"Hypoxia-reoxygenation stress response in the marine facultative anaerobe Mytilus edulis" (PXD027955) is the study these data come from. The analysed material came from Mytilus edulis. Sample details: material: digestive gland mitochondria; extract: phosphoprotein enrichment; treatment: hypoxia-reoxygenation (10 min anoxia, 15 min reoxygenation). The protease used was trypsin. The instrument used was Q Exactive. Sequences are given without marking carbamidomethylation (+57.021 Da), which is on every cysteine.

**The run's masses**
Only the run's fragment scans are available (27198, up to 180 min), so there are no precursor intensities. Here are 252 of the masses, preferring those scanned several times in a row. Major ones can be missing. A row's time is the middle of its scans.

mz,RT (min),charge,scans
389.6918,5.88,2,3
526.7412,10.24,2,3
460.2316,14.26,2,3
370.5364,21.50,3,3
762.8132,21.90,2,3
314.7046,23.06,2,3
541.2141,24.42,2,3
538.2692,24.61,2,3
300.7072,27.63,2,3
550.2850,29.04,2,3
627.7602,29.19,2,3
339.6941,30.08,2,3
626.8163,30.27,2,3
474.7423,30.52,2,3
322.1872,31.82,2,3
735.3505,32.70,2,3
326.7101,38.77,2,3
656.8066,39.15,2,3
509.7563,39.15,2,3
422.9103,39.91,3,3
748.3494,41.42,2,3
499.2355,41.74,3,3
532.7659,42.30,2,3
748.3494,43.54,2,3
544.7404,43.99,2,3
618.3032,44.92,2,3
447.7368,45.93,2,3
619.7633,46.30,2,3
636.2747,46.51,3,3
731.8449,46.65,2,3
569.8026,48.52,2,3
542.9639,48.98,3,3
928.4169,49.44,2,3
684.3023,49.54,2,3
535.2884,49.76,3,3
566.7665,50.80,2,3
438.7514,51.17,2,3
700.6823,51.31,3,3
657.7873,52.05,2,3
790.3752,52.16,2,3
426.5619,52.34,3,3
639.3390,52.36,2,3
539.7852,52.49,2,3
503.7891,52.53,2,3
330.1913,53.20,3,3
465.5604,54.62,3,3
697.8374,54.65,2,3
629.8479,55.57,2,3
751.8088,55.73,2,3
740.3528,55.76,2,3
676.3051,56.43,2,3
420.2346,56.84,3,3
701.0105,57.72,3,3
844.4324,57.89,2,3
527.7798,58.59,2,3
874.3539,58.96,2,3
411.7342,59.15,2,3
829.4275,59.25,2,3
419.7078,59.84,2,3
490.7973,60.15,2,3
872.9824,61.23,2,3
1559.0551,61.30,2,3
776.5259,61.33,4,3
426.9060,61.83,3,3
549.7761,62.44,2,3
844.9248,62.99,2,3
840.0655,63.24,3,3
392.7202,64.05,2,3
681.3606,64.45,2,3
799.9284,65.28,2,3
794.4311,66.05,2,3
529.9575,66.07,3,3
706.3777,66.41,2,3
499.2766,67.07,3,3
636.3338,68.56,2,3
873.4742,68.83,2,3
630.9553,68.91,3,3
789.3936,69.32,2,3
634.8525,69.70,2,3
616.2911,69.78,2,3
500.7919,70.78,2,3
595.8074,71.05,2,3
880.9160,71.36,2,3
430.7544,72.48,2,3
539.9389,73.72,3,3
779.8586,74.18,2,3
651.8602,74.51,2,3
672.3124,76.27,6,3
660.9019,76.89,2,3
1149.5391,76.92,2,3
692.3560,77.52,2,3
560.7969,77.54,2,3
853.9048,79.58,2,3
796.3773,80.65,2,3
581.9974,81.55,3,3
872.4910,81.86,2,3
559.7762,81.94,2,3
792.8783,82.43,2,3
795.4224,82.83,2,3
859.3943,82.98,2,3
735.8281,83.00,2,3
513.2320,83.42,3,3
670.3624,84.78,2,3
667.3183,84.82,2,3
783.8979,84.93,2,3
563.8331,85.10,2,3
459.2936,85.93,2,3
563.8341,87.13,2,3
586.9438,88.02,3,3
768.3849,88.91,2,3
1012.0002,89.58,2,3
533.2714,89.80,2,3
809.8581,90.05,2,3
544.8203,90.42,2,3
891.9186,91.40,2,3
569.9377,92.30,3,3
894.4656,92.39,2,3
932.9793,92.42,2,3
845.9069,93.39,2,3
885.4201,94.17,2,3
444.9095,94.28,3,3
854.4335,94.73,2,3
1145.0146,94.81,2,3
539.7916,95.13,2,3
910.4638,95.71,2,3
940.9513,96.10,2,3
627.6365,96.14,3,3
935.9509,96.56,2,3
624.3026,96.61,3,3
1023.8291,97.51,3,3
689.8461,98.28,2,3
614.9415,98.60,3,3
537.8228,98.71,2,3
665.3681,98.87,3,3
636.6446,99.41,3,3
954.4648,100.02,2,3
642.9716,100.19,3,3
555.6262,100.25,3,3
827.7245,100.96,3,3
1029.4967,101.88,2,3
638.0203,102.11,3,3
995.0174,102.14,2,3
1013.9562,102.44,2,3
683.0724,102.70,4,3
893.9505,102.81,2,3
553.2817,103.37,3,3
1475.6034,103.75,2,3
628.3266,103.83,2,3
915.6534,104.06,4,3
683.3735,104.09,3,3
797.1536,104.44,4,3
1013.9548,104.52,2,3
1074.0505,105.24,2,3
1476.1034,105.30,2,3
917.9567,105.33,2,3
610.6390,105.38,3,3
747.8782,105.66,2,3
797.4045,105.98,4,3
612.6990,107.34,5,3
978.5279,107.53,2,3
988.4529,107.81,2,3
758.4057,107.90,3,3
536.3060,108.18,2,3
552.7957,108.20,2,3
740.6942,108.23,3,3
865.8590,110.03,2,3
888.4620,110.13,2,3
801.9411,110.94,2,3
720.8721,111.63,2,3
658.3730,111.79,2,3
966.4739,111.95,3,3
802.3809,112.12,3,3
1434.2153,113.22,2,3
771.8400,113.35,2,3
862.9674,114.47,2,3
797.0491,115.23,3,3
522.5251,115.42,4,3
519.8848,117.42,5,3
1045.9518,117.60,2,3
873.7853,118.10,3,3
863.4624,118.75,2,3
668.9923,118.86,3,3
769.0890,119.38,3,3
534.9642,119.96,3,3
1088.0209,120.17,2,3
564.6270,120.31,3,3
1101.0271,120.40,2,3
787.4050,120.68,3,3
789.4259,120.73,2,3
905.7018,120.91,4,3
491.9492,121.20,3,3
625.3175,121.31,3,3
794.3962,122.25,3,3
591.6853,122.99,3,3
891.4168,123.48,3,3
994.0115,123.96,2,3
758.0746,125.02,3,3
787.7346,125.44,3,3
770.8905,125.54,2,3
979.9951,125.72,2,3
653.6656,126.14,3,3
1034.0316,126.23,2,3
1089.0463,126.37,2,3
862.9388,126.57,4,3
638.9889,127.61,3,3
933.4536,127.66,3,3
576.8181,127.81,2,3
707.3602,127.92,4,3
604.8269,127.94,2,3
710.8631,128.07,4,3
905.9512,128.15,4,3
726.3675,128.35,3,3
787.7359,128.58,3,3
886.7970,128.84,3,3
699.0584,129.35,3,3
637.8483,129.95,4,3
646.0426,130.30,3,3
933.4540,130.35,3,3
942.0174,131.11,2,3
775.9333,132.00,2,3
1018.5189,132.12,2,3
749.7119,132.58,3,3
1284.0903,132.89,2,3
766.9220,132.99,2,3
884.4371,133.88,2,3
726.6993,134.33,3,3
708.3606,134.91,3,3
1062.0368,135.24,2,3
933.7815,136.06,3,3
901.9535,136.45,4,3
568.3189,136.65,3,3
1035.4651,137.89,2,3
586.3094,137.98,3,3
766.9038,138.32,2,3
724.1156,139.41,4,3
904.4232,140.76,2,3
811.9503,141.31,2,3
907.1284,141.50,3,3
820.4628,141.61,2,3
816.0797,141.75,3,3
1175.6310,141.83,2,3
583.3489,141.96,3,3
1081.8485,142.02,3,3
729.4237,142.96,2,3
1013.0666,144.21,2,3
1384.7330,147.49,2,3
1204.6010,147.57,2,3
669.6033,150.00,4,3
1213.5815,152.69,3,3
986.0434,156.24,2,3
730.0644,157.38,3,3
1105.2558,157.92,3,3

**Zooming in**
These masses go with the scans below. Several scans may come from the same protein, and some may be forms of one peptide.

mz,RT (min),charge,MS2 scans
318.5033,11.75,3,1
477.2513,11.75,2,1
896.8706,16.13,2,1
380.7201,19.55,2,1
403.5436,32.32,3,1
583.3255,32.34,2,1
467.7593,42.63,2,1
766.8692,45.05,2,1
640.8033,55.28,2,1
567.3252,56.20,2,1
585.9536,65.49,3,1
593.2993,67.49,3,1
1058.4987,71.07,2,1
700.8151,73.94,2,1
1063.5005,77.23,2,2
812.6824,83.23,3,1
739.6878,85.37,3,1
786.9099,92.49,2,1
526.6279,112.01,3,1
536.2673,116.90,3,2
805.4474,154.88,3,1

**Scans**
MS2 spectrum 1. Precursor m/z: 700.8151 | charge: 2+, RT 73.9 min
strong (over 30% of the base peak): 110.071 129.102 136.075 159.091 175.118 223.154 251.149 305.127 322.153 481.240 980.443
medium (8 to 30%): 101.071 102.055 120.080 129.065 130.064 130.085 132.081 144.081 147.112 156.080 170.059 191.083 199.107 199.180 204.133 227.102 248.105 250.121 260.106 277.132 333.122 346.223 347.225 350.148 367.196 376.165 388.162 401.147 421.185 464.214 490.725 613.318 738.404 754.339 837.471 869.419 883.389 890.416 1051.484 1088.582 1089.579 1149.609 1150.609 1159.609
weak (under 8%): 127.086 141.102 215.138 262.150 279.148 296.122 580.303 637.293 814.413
Rank 1: WYAPE[Methyl]CVNYGK
Confidence in the match: 0.90
From: Tyrosine-protein kinase (MEDL_33997, A0A8S3SQZ9)
Ions assigned: 129.102 -> y1-H2O, 130.085 -> y1-NH3, 136.075 -> imm(Y), 147.112 -> y1, 159.091 -> imm(W), 204.133 -> y2, 322.153 -> a2, 350.148 -> b2, 367.196 -> y3, 401.147 -> internal-PE[Methyl]C, 421.185 -> b3, 464.214 -> y4-NH3, 481.240 -> y4, 490.725 -> y8^2, 580.303 -> y5, 883.389 -> y7, 980.443 -> y8, 1051.484 -> y9

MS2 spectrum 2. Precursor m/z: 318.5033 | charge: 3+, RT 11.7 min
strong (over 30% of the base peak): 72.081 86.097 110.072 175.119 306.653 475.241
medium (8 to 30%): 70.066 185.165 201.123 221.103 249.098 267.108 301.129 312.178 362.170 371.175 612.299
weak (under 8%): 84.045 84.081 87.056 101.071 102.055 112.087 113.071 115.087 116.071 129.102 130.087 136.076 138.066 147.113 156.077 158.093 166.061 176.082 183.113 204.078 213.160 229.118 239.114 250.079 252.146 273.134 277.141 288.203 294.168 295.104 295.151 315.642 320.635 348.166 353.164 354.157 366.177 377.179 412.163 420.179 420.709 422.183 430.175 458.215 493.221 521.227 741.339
Rank 1: LVEHYHR
Confidence in the match: 0.99
From: Tyrosine-protein kinase (MEDL_33997, A0A8S3SQZ9)
Ions assigned: 72.081 -> imm(V), 84.045 -> imm(E-H2O), 86.097 -> imm(L/I), 102.055 -> imm(E), 110.072 -> imm(H), 112.087 -> imm(R-NH3), 136.076 -> imm(Y), 158.093 -> y1-NH3, 175.119 -> y1, 185.165 -> a2, 201.123 -> internal-VE-CO, 213.160 -> b2, 229.118 -> internal-VE, 239.114 -> internal-EH-CO, 249.098 -> internal-EH-H2O, 267.108 -> internal-EH, 273.134 -> internal-HY-CO, 294.168 -> y2-H2O, 295.151 -> y2-NH3, 301.129 -> internal-HY, 306.653 -> y4^2, 312.178 -> y2, 348.166 -> internal-VEH-H2O, 362.170 -> y5-H2O^2, 366.177 -> internal-VEH, 371.175 -> y5^2, 412.163 -> internal-EHY-H2O, 420.709 -> y6^2, 430.175 -> internal-EHY, 458.215 -> y3-NH3, 475.241 -> y3, 612.299 -> y4, 741.339 -> y5

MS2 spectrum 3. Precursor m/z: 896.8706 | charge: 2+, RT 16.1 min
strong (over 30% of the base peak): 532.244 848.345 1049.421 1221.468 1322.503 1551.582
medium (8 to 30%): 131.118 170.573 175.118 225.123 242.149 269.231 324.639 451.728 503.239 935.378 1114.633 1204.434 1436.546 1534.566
Rank 1: LQDNTGDNSSNDNNER
Confidence in the match: 0.99
From: TRIP12 (MEDL_28868, A0A8S3SDR6)
Ions assigned: 175.118 -> y1, 225.123 -> b2-NH3, 242.149 -> b2, 532.244 -> y4, 848.345 -> y7, 935.378 -> y8, 1049.421 -> y9, 1204.434 -> y11-NH3, 1221.468 -> y11, 1322.503 -> y12, 1436.546 -> y13, 1534.566 -> y14-NH3, 1551.582 -> y14

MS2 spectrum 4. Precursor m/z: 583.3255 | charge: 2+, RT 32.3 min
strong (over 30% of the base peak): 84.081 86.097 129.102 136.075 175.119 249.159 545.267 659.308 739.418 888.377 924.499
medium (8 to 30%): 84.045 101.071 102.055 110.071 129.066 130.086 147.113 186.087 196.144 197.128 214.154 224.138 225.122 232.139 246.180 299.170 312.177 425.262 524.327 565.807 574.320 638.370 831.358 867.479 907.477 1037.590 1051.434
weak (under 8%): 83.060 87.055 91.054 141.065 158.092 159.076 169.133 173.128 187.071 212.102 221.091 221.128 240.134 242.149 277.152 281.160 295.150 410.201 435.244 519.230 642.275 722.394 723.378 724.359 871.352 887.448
Rank 1: QLGQTNVLHR
Confidence in the match: 0.99
From: Tyrosine-protein kinase (MEDL_33997, A0A8S3SQZ9)
Ions assigned: 84.045 -> imm(Q-NH3), 86.097 -> imm(L/I), 87.055 -> imm(N), 101.071 -> a1, 110.071 -> imm(H), 158.092 -> y1-NH3, 175.119 -> y1, 186.087 -> internal-GQ, 214.154 -> a2, 224.138 -> b2-H2O, 225.122 -> b2-NH3, 242.149 -> b2, 281.160 -> b3-H2O, 295.150 -> y2-NH3, 299.170 -> b3, 312.177 -> y2, 410.201 -> b4-NH3, 425.262 -> y3, 524.327 -> y4, 574.320 -> precursor-H2O^2, 638.370 -> y5, 722.394 -> y6-NH3, 723.378 -> b7-H2O, 724.359 -> b7-NH3, 739.418 -> y6, 867.479 -> y7, 907.477 -> y8-NH3, 924.499 -> y8, 1037.590 -> y9

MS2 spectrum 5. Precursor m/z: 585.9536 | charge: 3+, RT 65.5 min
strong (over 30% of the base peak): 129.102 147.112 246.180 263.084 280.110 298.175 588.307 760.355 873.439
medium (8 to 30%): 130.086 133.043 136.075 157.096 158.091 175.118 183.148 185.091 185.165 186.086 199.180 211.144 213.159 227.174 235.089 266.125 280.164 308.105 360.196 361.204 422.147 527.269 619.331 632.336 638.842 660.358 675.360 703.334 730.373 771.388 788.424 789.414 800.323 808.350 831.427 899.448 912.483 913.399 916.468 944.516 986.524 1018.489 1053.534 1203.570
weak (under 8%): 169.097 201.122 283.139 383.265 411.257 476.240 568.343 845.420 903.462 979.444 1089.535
Rank 1: CFNAPLHQQALDDVK
Confidence in the match: 0.99
From: Mitochondrial Rho GTPase 1-A,Cilia- and flagella-associated protein 52 (MEDL_42041, A0A8S3T5F2)
Ions assigned: 129.102 -> y1-H2O, 130.086 -> y1-NH3, 133.043 -> a1, 147.112 -> y1, 246.180 -> y2, 280.110 -> a2, 283.139 -> internal-NAP, 308.105 -> b2, 361.204 -> y3, 422.147 -> b3, 476.240 -> y4, 527.269 -> y9^2, 632.336 -> y11^2, 660.358 -> y6, 771.388 -> y7-NH3, 788.424 -> y7, 789.414 -> y14-H2O^2, 899.448 -> y8-NH3, 916.468 -> y8, 1053.534 -> y9
Probable second peptide in the scan: SPLLGDVEGQR (2+, m/z 585.81): 175.118 -> y1, 185.091 -> b2, 298.175 -> b3, 360.196 -> y3, 411.257 -> b4, 588.307 -> y5, 703.334 -> y6, 760.355 -> y7, 873.439 -> y8, 986.524 -> y9

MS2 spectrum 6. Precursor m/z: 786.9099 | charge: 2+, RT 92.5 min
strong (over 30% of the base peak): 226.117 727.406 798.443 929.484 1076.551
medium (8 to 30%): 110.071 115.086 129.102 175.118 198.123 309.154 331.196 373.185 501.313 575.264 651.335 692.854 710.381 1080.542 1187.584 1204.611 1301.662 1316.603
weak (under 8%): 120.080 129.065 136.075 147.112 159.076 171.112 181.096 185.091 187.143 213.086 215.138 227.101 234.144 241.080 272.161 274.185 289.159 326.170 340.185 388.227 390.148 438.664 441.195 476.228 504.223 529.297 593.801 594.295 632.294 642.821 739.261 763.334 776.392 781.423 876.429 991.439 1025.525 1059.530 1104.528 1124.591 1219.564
Rank 1: IGTPQFMAPEIVNR
Confidence in the match: 0.99
From: Peripheral plasma membrane protein CASK (MEDL_45082, A0A8S3TPR1)
Ions assigned: 120.080 -> imm(F), 159.076 -> internal-GT, 171.112 -> b2, 175.118 -> y1, 198.123 -> internal-PQ-CO, 226.117 -> internal-PQ, 227.101 -> internal-PE, 272.161 -> b3, 289.159 -> y2, 340.185 -> internal-PEI, 373.185 -> internal-PQF, 388.227 -> y3, 501.313 -> y4, 504.223 -> internal-PQFM, 575.264 -> internal-PQFMA, 593.801 -> y10-H2O^2, 594.295 -> y10-NH3^2, 642.821 -> y11-NH3^2, 651.335 -> y11^2, 692.854 -> y12-H2O^2, 710.381 -> y6-NH3, 727.406 -> y6, 781.423 -> y7-NH3, 798.443 -> y7, 929.484 -> y8, 1059.530 -> y9-NH3, 1076.551 -> y9, 1187.584 -> y10-NH3, 1204.611 -> y10, 1301.662 -> y11

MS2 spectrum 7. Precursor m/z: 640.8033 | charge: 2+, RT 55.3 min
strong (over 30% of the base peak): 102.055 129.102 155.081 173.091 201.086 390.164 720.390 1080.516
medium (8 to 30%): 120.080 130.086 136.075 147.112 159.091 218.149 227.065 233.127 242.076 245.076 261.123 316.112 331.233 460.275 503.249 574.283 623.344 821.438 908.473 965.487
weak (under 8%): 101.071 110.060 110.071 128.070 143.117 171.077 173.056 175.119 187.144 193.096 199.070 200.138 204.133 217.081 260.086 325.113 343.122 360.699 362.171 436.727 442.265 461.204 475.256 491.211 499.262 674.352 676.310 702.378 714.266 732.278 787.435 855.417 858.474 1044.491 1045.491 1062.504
Rank 1: AEDGSTPYELAK
Confidence in the match: 0.99
From: Tyrosine-protein kinase (MEDL_33997, A0A8S3SQZ9)
Ions assigned: 102.055 -> imm(E), 129.102 -> y1-H2O, 130.086 -> y1-NH3, 136.075 -> imm(Y), 147.112 -> y1, 173.056 -> internal-DG, 173.091 -> a2, 200.138 -> y2-H2O, 201.086 -> b2, 217.081 -> internal-ED-CO, 218.149 -> y2, 227.065 -> internal-ED-H2O, 233.127 -> internal-PY-CO, 242.076 -> internal-DGS-H2O, 245.076 -> internal-ED, 260.086 -> internal-DGS, 261.123 -> internal-PY, 316.112 -> b3, 331.233 -> y3, 360.699 -> y6^2, 362.171 -> internal-TPY, 390.164 -> internal-PYE, 442.265 -> y4-H2O, 460.275 -> y4, 491.211 -> internal-TPYE, 503.249 -> internal-PYEL, 574.283 -> internal-PYELA, 623.344 -> y5, 702.378 -> y6-H2O, 720.390 -> y6, 821.438 -> y7, 908.473 -> y8, 965.487 -> y9, 1062.504 -> y10-H2O, 1080.516 -> y10

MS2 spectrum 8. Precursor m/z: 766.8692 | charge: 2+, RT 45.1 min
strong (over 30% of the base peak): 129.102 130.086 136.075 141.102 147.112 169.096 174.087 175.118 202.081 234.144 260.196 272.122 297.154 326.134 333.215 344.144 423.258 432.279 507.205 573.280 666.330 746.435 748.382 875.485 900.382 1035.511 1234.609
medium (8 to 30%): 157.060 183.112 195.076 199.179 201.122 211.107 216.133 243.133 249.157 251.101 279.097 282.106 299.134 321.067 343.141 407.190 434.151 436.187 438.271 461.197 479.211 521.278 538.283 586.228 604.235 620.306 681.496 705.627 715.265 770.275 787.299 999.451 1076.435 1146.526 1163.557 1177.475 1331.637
Rank 1: NSPAQCESNLVVSK
Confidence in the match: 0.99
From: Peripheral plasma membrane protein CASK (MEDL_45082, A0A8S3TPR1)
Ions assigned: 129.102 -> y1-H2O, 130.086 -> y1-NH3, 141.102 -> internal-PA-CO, 147.112 -> y1, 169.096 -> internal-PA, 174.087 -> a2, 202.081 -> b2, 216.133 -> y2-H2O, 234.144 -> y2, 282.106 -> b3-NH3, 297.154 -> internal-PAQ, 299.134 -> b3, 333.215 -> y3, 432.279 -> y4, 573.280 -> y10-H2O^2, 586.228 -> internal-PAQCE, 666.330 -> y12^2, 746.435 -> y7, 770.275 -> b7-NH3, 787.299 -> b7, 875.485 -> y8, 1035.511 -> y9, 1146.526 -> y10-NH3, 1163.557 -> y10, 1234.609 -> y11, 1331.637 -> y12

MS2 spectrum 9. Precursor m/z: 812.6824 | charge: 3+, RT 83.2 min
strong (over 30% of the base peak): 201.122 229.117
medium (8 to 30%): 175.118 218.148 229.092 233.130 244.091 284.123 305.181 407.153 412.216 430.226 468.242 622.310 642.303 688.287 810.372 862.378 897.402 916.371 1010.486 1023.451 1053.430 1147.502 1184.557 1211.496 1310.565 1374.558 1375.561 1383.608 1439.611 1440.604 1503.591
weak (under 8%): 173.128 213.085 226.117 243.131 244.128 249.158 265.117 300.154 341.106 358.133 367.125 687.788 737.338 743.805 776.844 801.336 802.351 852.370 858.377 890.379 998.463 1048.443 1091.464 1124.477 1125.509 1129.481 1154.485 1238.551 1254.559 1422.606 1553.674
Rank 1: DIANNEYLEYGTHDDAM[Oxidation]YGTK
Confidence in the match: 0.99
From: Peripheral plasma membrane protein CASK (MEDL_45082, A0A8S3TPR1)
Ions assigned: 201.122 -> a2, 226.117 -> y4-NH3^2, 229.092 -> internal-NN, 229.117 -> b2, 243.131 -> internal-LE, 244.091 -> internal-NE, 300.154 -> b3, 305.181 -> y3, 358.133 -> internal-NNE, 407.153 -> internal-NEY, 468.242 -> y4, 687.788 -> y12^2, 743.805 -> y13-NH3^2, 801.336 -> y7, 852.370 -> y8-CH4SO, 858.377 -> y15-CH4SO^2, 890.379 -> y15^2, 916.371 -> y8, 1053.430 -> y9, 1147.502 -> y11-CH4SO, 1154.485 -> y10, 1211.496 -> y11, 1310.565 -> y12-CH4SO, 1374.558 -> y12, 1375.561 -> y12+i, 1383.608 -> b12, 1439.611 -> y13-CH4SO, 1440.604 -> y13-CH4SO+i, 1503.591 -> y13

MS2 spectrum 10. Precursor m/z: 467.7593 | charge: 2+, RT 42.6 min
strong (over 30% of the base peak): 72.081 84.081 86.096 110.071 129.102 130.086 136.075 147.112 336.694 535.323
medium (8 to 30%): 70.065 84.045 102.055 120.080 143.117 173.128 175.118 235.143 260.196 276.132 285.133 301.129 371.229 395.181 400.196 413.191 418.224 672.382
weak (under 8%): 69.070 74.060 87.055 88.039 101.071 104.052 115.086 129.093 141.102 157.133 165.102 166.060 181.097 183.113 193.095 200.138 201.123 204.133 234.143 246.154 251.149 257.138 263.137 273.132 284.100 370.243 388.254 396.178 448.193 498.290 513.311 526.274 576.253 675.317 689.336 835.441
Rank 1: VYHFQIK
Confidence in the match: 0.99
From: Tyrosine-protein kinase (MEDL_33997, A0A8S3SQZ9)
Ions assigned: 72.081 -> imm(V), 84.045 -> imm(Q-NH3), 84.081 -> imm(K-NH3), 86.096 -> imm(L/I), 101.071 -> imm(Q), 110.071 -> imm(H), 120.080 -> imm(F), 129.102 -> y1-H2O, 130.086 -> y1-NH3, 136.075 -> imm(Y), 147.112 -> y1, 235.143 -> a2, 257.138 -> internal-HF-CO, 260.196 -> y2, 263.137 -> b2, 273.132 -> internal-YH-CO, 276.132 -> internal-FQ, 285.133 -> internal-HF, 301.129 -> internal-YH, 336.694 -> y5^2, 370.243 -> y3-H2O, 371.229 -> y3-NH3, 388.254 -> y3, 400.196 -> b3, 413.191 -> internal-HFQ, 418.224 -> y6^2, 448.193 -> internal-YHF, 526.274 -> internal-HFQI, 535.323 -> y4, 576.253 -> internal-YHFQ, 672.382 -> y5, 675.317 -> b5, 835.441 -> y6

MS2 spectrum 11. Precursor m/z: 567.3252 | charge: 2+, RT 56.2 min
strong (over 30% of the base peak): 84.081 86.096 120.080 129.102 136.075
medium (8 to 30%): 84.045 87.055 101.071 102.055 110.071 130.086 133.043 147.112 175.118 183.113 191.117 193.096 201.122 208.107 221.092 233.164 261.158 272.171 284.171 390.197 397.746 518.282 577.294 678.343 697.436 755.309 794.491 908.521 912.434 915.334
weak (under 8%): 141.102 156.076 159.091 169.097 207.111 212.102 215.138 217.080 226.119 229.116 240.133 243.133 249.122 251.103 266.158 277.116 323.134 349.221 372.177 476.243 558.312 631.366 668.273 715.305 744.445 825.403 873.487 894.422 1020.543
Rank 1: IFEILPHHK
Confidence in the match: 0.99
From: Peripheral plasma membrane protein CASK (MEDL_45082, A0A8S3TPR1)
Ions assigned: 84.045 -> imm(E-H2O), 84.081 -> imm(K-NH3), 86.096 -> imm(L/I), 102.055 -> imm(E), 110.071 -> imm(H), 120.080 -> imm(F), 129.102 -> y1-H2O, 130.086 -> y1-NH3, 147.112 -> y1, 233.164 -> a2, 261.158 -> b2, 266.158 -> y2-H2O, 284.171 -> y2, 372.177 -> internal-PHH, 390.197 -> b3, 518.282 -> y4, 558.312 -> precursor-H2O^2, 631.366 -> y5, 744.445 -> y6, 873.487 -> y7, 1020.543 -> y8

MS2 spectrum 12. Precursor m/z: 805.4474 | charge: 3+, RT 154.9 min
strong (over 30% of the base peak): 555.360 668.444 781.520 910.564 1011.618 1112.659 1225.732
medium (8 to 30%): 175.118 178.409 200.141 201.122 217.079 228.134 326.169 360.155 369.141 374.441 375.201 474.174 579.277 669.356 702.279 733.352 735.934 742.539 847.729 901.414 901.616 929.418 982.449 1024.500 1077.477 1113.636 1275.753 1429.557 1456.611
Rank 1: TDEQEVINFLLTTEIIPLGLR
Confidence in the match: 0.99
From: CCR4-NOT transcription complex subunit 9 (MEDL_48724, A0A8S3U0D1)
Ions assigned: 175.118 -> y1, 217.079 -> b2, 228.134 -> internal-IN, 375.201 -> internal-INF, 474.174 -> b4, 555.360 -> y5, 668.444 -> y6, 702.279 -> b6, 781.520 -> y7, 901.414 -> a8, 910.564 -> y8, 929.418 -> b8, 1011.618 -> y9, 1112.659 -> y10, 1225.732 -> y11

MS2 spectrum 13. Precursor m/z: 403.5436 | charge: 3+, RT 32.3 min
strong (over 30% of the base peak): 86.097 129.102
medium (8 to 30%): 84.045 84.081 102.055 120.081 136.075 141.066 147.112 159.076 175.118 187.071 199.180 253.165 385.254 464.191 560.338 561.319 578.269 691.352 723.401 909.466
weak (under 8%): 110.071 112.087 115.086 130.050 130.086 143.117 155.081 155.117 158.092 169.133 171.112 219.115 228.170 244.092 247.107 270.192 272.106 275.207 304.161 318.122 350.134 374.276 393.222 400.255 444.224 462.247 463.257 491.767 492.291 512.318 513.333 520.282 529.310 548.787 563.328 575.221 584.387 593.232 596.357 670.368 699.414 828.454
Rank 1: LGEGEYGEVKK
Confidence in the match: 0.99
From: Tyrosine-protein kinase (MEDL_33997, A0A8S3SQZ9)
Ions assigned: 84.045 -> imm(E-H2O), 84.081 -> imm(K-NH3), 86.097 -> imm(L/I), 102.055 -> imm(E), 129.102 -> y1-H2O, 130.086 -> y1-NH3, 136.075 -> imm(Y), 143.117 -> a2, 147.112 -> y1, 171.112 -> b2, 244.092 -> internal-GEG, 275.207 -> y2, 350.134 -> internal-GEY, 374.276 -> y3, 560.338 -> y5, 723.401 -> y6, 909.466 -> y8

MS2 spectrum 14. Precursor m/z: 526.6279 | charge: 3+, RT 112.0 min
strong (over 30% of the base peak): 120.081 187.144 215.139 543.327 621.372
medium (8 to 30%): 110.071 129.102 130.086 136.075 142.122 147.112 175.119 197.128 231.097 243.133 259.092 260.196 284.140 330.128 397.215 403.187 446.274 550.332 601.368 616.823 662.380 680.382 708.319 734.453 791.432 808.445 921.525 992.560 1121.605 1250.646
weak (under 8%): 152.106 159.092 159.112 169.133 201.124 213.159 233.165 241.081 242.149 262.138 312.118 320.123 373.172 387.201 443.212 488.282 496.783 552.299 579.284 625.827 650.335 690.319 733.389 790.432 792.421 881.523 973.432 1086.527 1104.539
Rank 1: ITIEEALQHPWIK
Confidence in the match: 0.99
From: Peripheral plasma membrane protein CASK (MEDL_45082, A0A8S3TPR1)
Ions assigned: 110.071 -> imm(H), 129.102 -> y1-H2O, 130.086 -> y1-NH3, 147.112 -> y1, 159.092 -> imm(W), 187.144 -> a2, 197.128 -> b2-H2O, 215.139 -> b2, 231.097 -> internal-EE-CO, 241.081 -> internal-EE-H2O, 242.149 -> internal-LQ, 243.133 -> internal-IE, 259.092 -> internal-EE, 260.196 -> y2, 284.140 -> internal-PW, 312.118 -> internal-EEA-H2O, 330.128 -> internal-EEA, 443.212 -> internal-IEEA, 446.274 -> y3, 496.783 -> y8^2, 543.327 -> y4, 552.299 -> y9-H2O^2, 616.823 -> y10-H2O^2, 625.827 -> y10^2, 680.382 -> y5, 808.445 -> y6, 921.525 -> y7, 992.560 -> y8, 1121.605 -> y9, 1250.646 -> y10

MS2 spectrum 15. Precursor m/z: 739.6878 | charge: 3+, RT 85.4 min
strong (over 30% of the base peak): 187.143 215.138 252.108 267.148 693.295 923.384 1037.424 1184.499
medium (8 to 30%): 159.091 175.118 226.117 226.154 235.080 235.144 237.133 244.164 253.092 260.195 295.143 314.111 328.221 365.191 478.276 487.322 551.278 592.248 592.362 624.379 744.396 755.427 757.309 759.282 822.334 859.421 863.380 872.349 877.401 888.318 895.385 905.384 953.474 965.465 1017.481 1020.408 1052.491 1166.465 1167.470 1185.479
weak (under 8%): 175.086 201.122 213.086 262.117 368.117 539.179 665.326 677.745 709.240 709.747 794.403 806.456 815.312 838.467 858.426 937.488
Rank 1: no reliable match

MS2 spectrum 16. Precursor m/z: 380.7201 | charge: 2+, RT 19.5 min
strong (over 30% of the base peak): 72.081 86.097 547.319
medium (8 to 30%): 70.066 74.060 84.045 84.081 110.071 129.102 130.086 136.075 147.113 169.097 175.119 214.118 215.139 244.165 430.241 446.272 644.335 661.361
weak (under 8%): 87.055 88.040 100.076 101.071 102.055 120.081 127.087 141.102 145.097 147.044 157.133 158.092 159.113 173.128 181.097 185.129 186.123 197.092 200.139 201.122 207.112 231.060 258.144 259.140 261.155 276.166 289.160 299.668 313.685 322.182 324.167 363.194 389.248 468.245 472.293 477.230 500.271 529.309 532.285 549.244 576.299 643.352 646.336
Rank 1: VNTGLTR
Confidence in the match: 0.98
From: Copper transporter (MEDL_1074, A0A8S3PRY5)
Ions assigned: 72.081 -> imm(V), 74.060 -> imm(T), 86.097 -> imm(L/I), 87.055 -> imm(N), 158.092 -> y1-NH3, 175.119 -> y1, 186.123 -> a2, 197.092 -> b2-NH3, 214.118 -> b2, 215.139 -> internal-LT, 259.140 -> y2-NH3, 276.166 -> y2, 322.182 -> y6-H2O^2, 389.248 -> y3, 446.272 -> y4, 468.245 -> b5-NH3, 529.309 -> y5-H2O, 547.319 -> y5, 643.352 -> y6-H2O, 644.335 -> y6-NH3, 661.361 -> y6

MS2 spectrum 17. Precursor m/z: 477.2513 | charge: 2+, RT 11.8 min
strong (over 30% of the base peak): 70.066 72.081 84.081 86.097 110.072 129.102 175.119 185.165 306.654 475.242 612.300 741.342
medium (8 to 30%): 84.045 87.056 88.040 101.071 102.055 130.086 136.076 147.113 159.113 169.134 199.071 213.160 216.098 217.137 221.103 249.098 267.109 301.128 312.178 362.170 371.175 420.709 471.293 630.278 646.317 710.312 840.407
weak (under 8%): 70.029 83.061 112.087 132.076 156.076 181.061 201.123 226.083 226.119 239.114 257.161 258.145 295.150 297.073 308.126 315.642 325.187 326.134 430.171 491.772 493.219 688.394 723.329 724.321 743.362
The same neutral mass as scan 2, in a different charge state and at about the same time. Shared peaks include that scan's y1, y2, y3, y4, y4^2, y5, y5^2 and y6^2.
Rank 1: LVEHYHR
Confidence in the match: 0.99
From: Tyrosine-protein kinase (MEDL_33997, A0A8S3SQZ9)
Ions assigned: 72.081 -> imm(V), 84.045 -> imm(E-H2O), 86.097 -> imm(L/I), 102.055 -> imm(E), 110.072 -> imm(H), 112.087 -> imm(R-NH3), 136.076 -> imm(Y), 175.119 -> y1, 185.165 -> a2, 213.160 -> b2, 239.114 -> internal-EH-CO, 249.098 -> internal-EH-H2O, 267.109 -> internal-EH, 295.150 -> y2-NH3, 301.128 -> internal-HY, 306.654 -> y4^2, 312.178 -> y2, 362.170 -> y5-H2O^2, 371.175 -> y5^2, 420.709 -> y6^2, 430.171 -> internal-EHY, 475.242 -> y3, 612.300 -> y4, 723.329 -> y5-H2O, 724.321 -> y5-NH3, 741.342 -> y5, 840.407 -> y6

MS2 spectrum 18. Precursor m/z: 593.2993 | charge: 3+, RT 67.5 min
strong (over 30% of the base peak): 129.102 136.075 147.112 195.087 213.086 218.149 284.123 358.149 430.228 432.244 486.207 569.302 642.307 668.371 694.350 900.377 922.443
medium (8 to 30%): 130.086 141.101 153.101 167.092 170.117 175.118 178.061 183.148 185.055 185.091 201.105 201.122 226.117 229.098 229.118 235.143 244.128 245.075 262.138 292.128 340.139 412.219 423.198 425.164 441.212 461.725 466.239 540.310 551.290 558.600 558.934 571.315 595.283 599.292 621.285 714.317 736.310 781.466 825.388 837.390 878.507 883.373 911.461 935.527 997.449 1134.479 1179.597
Rank 1: GHYQIDEGPIVHGLDK
Confidence in the match: 0.99
From: Tyrosine-protein kinase (MEDL_33997, A0A8S3SQZ9)
Ions assigned: 129.102 -> y1-H2O, 130.086 -> y1-NH3, 136.075 -> imm(Y), 147.112 -> y1, 167.092 -> a2, 195.087 -> b2, 201.122 -> internal-ID-CO, 229.118 -> internal-ID, 244.128 -> y2-H2O, 245.075 -> internal-DE, 262.138 -> y2, 284.123 -> internal-EGP, 292.128 -> internal-YQ, 340.139 -> b3-H2O, 358.149 -> b3, 423.198 -> internal-HGLD, 432.244 -> y4, 486.207 -> b4, 551.290 -> y5-H2O, 569.302 -> y5, 599.292 -> b5, 668.371 -> y6, 714.317 -> b6, 878.507 -> y8, 900.377 -> b8, 935.527 -> y9, 1179.597 -> y11

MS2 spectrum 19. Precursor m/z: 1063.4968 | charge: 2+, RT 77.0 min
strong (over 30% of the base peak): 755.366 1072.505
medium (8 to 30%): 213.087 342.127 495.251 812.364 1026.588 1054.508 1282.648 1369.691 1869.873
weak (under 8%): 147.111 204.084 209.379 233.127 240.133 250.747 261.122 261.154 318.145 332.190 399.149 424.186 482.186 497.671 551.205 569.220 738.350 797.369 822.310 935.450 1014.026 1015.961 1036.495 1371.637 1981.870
Rank 1: EKPDEGTSPIPGYPYYANK
Confidence in the match: 0.90
From: TRIB1_2 (MEDL_35368, A0A8S3SZ87)
Ions assigned: 147.111 -> y1, 213.087 -> internal-PD, 233.127 -> internal-YP-CO, 240.133 -> b2-H2O, 261.122 -> internal-YP, 261.154 -> y2, 318.145 -> internal-PGY, 332.190 -> y3, 342.127 -> internal-PDE, 399.149 -> internal-PDEG, 424.186 -> internal-YPY, 495.251 -> y4, 738.350 -> y6-NH3, 755.366 -> y6, 1036.495 -> b10-H2O, 1054.508 -> b10, 1072.505 -> y9, 1282.648 -> y11, 1369.691 -> y12, 1371.637 -> b13

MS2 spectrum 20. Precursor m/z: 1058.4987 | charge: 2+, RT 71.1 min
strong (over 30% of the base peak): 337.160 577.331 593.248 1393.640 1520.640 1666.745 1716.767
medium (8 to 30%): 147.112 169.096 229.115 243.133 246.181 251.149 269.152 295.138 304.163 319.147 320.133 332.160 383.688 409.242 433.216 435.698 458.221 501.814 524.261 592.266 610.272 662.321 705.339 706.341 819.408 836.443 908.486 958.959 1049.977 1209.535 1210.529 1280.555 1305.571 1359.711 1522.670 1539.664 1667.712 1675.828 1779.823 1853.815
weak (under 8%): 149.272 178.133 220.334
Rank 1: QAHLCILANNCDEPAYVK
Confidence in the match: 0.99
From: 40S ribosomal protein S12 (MEDL_8657, A0A8S3QDN3)
Ions assigned: 147.112 -> y1, 169.096 -> internal-PA, 246.181 -> y2, 251.149 -> internal-HL, 319.147 -> b3-H2O, 320.133 -> b3-NH3, 332.160 -> internal-PAY, 337.160 -> b3, 409.242 -> y3, 433.216 -> b4-NH3, 524.261 -> internal-HLCI, 577.331 -> y5, 592.266 -> b5-H2O, 593.248 -> b5-NH3, 610.272 -> b5, 705.339 -> b6-H2O, 706.341 -> b6-NH3, 819.408 -> b7-NH3, 836.443 -> b7, 958.959 -> y16^2, 1049.977 -> precursor-NH3^2, 1209.535 -> y10, 1210.529 -> y10+i, 1280.555 -> y11, 1393.640 -> y12, 1539.664 -> b13, 1666.745 -> y14, 1779.823 -> y15, 1853.815 -> b16-NH3

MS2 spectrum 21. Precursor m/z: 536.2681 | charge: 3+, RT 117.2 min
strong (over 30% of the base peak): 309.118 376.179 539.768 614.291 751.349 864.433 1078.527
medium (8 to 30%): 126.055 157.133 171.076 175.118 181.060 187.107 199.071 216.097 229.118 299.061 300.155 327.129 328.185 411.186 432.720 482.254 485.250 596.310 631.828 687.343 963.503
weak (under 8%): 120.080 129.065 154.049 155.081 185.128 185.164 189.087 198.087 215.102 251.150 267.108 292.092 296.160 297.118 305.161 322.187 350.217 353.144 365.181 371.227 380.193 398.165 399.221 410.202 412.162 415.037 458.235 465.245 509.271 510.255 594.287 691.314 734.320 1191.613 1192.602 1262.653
Rank 1: ESQALDVLHEYFR
Confidence in the match: 0.99
From: 40S ribosomal protein S12 (MEDL_8657, A0A8S3QDN3)
Ions assigned: 120.080 -> imm(F), 157.133 -> internal-AL-CO, 175.118 -> y1, 185.128 -> internal-AL, 187.107 -> internal-DV-CO, 189.087 -> a2, 198.087 -> internal-SQ-H2O, 199.071 -> b2-H2O, 215.102 -> internal-DV, 216.097 -> internal-SQ, 229.118 -> internal-LD, 251.150 -> internal-LH, 267.108 -> internal-HE, 300.155 -> internal-ALD, 305.161 -> y2-NH3, 322.187 -> y2, 327.129 -> b3-H2O, 328.185 -> internal-LDV, 350.217 -> internal-VLH, 376.179 -> y5^2, 380.193 -> internal-LHE, 398.165 -> b4-H2O, 399.221 -> internal-ALDV, 432.720 -> y6^2, 465.245 -> internal-DVLH, 482.254 -> y7^2, 485.250 -> y3, 539.768 -> y8^2, 596.310 -> y9^2, 614.291 -> y4, 631.828 -> y10^2, 687.343 -> y11-NH3^2, 734.320 -> y5-NH3, 751.349 -> y5, 864.433 -> y6, 963.503 -> y7, 1078.527 -> y8, 1191.613 -> y9, 1262.653 -> y10

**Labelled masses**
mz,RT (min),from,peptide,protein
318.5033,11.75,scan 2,LVEHYHR,Tyrosine-protein kinase (A0A8S3SQZ9)
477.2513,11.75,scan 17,LVEHYHR,Tyrosine-protein kinase (A0A8S3SQZ9)
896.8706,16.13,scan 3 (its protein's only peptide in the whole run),LQDNTGDNSSNDNNER,TRIP12 (A0A8S3SDR6) (rests on one peptide)
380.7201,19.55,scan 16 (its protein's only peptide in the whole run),VNTGLTR,Copper transporter (A0A8S3PRY5) (rests on one peptide)
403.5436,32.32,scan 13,LGEGEYGEVKK,Tyrosine-protein kinase (A0A8S3SQZ9)
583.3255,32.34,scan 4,QLGQTNVLHR,Tyrosine-protein kinase (A0A8S3SQZ9)
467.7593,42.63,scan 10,VYHFQIK,Tyrosine-protein kinase (A0A8S3SQZ9)
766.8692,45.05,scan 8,NSPAQCESNLVVSK,Peripheral plasma membrane protein CASK (A0A8S3TPR1)
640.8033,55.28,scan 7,AEDGSTPYELAK,Tyrosine-protein kinase (A0A8S3SQZ9)
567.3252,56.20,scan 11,IFEILPHHK,Peripheral plasma membrane protein CASK (A0A8S3TPR1)
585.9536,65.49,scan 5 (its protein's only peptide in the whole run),CFNAPLHQQALDDVK,"Mitochondrial Rho GTPase 1-A,Cilia- and flagella-associated protein 52 (A0A8S3T5F2) (rests on one peptide)"
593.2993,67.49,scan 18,GHYQIDEGPIVHGLDK,Tyrosine-protein kinase (A0A8S3SQZ9)
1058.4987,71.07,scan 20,QAHLCILANNCDEPAYVK,40S ribosomal protein S12 (A0A8S3QDN3)
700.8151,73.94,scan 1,WYAPE[Methyl]CVNYGK,Tyrosine-protein kinase (A0A8S3SQZ9)
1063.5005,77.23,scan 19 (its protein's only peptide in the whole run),EKPDEGTSPIPGYPYYANK,TRIB1_2 (A0A8S3SZ87) (rests on one peptide)
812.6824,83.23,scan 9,DIANNEYLEYGTHDDAM[Oxidation]YGTK,Peripheral plasma membrane protein CASK (A0A8S3TPR1)
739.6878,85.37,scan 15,unassigned,-
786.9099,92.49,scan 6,IGTPQFMAPEIVNR,Peripheral plasma membrane protein CASK (A0A8S3TPR1)
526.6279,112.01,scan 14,ITIEEALQHPWIK,Peripheral plasma membrane protein CASK (A0A8S3TPR1)
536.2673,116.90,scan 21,ESQALDVLHEYFR,40S ribosomal protein S12 (A0A8S3QDN3)
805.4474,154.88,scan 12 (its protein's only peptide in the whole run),TDEQEVINFLLTTEIIPLGLR,CCR4-NOT transcription complex subunit 9 (A0A8S3U0D1) (rests on one peptide)

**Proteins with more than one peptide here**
- Scans 1, 2, 4, 7, 10, 13, 17 and 18: 7 peptides of Tyrosine-protein kinase (MEDL_33997, A0A8S3SQZ9). These scans cover residues 100-106, 111-126, 157-166, 293-304, 406-412, 528-538 and 696-706 of its 809 residues.
- Scans 6, 8, 9, 11 and 14: 5 peptides of Peripheral plasma membrane protein CASK (MEDL_45082, A0A8S3TPR1). These scans cover residues 228-241, 312-324, 613-626, 753-773 and 816-824 of its 887 residues.
- Scans 20 and 21: 2 peptides of 40S ribosomal protein S12 (MEDL_8657, A0A8S3QDN3). These scans cover residues 113-130 and 184-196 of its 199 residues.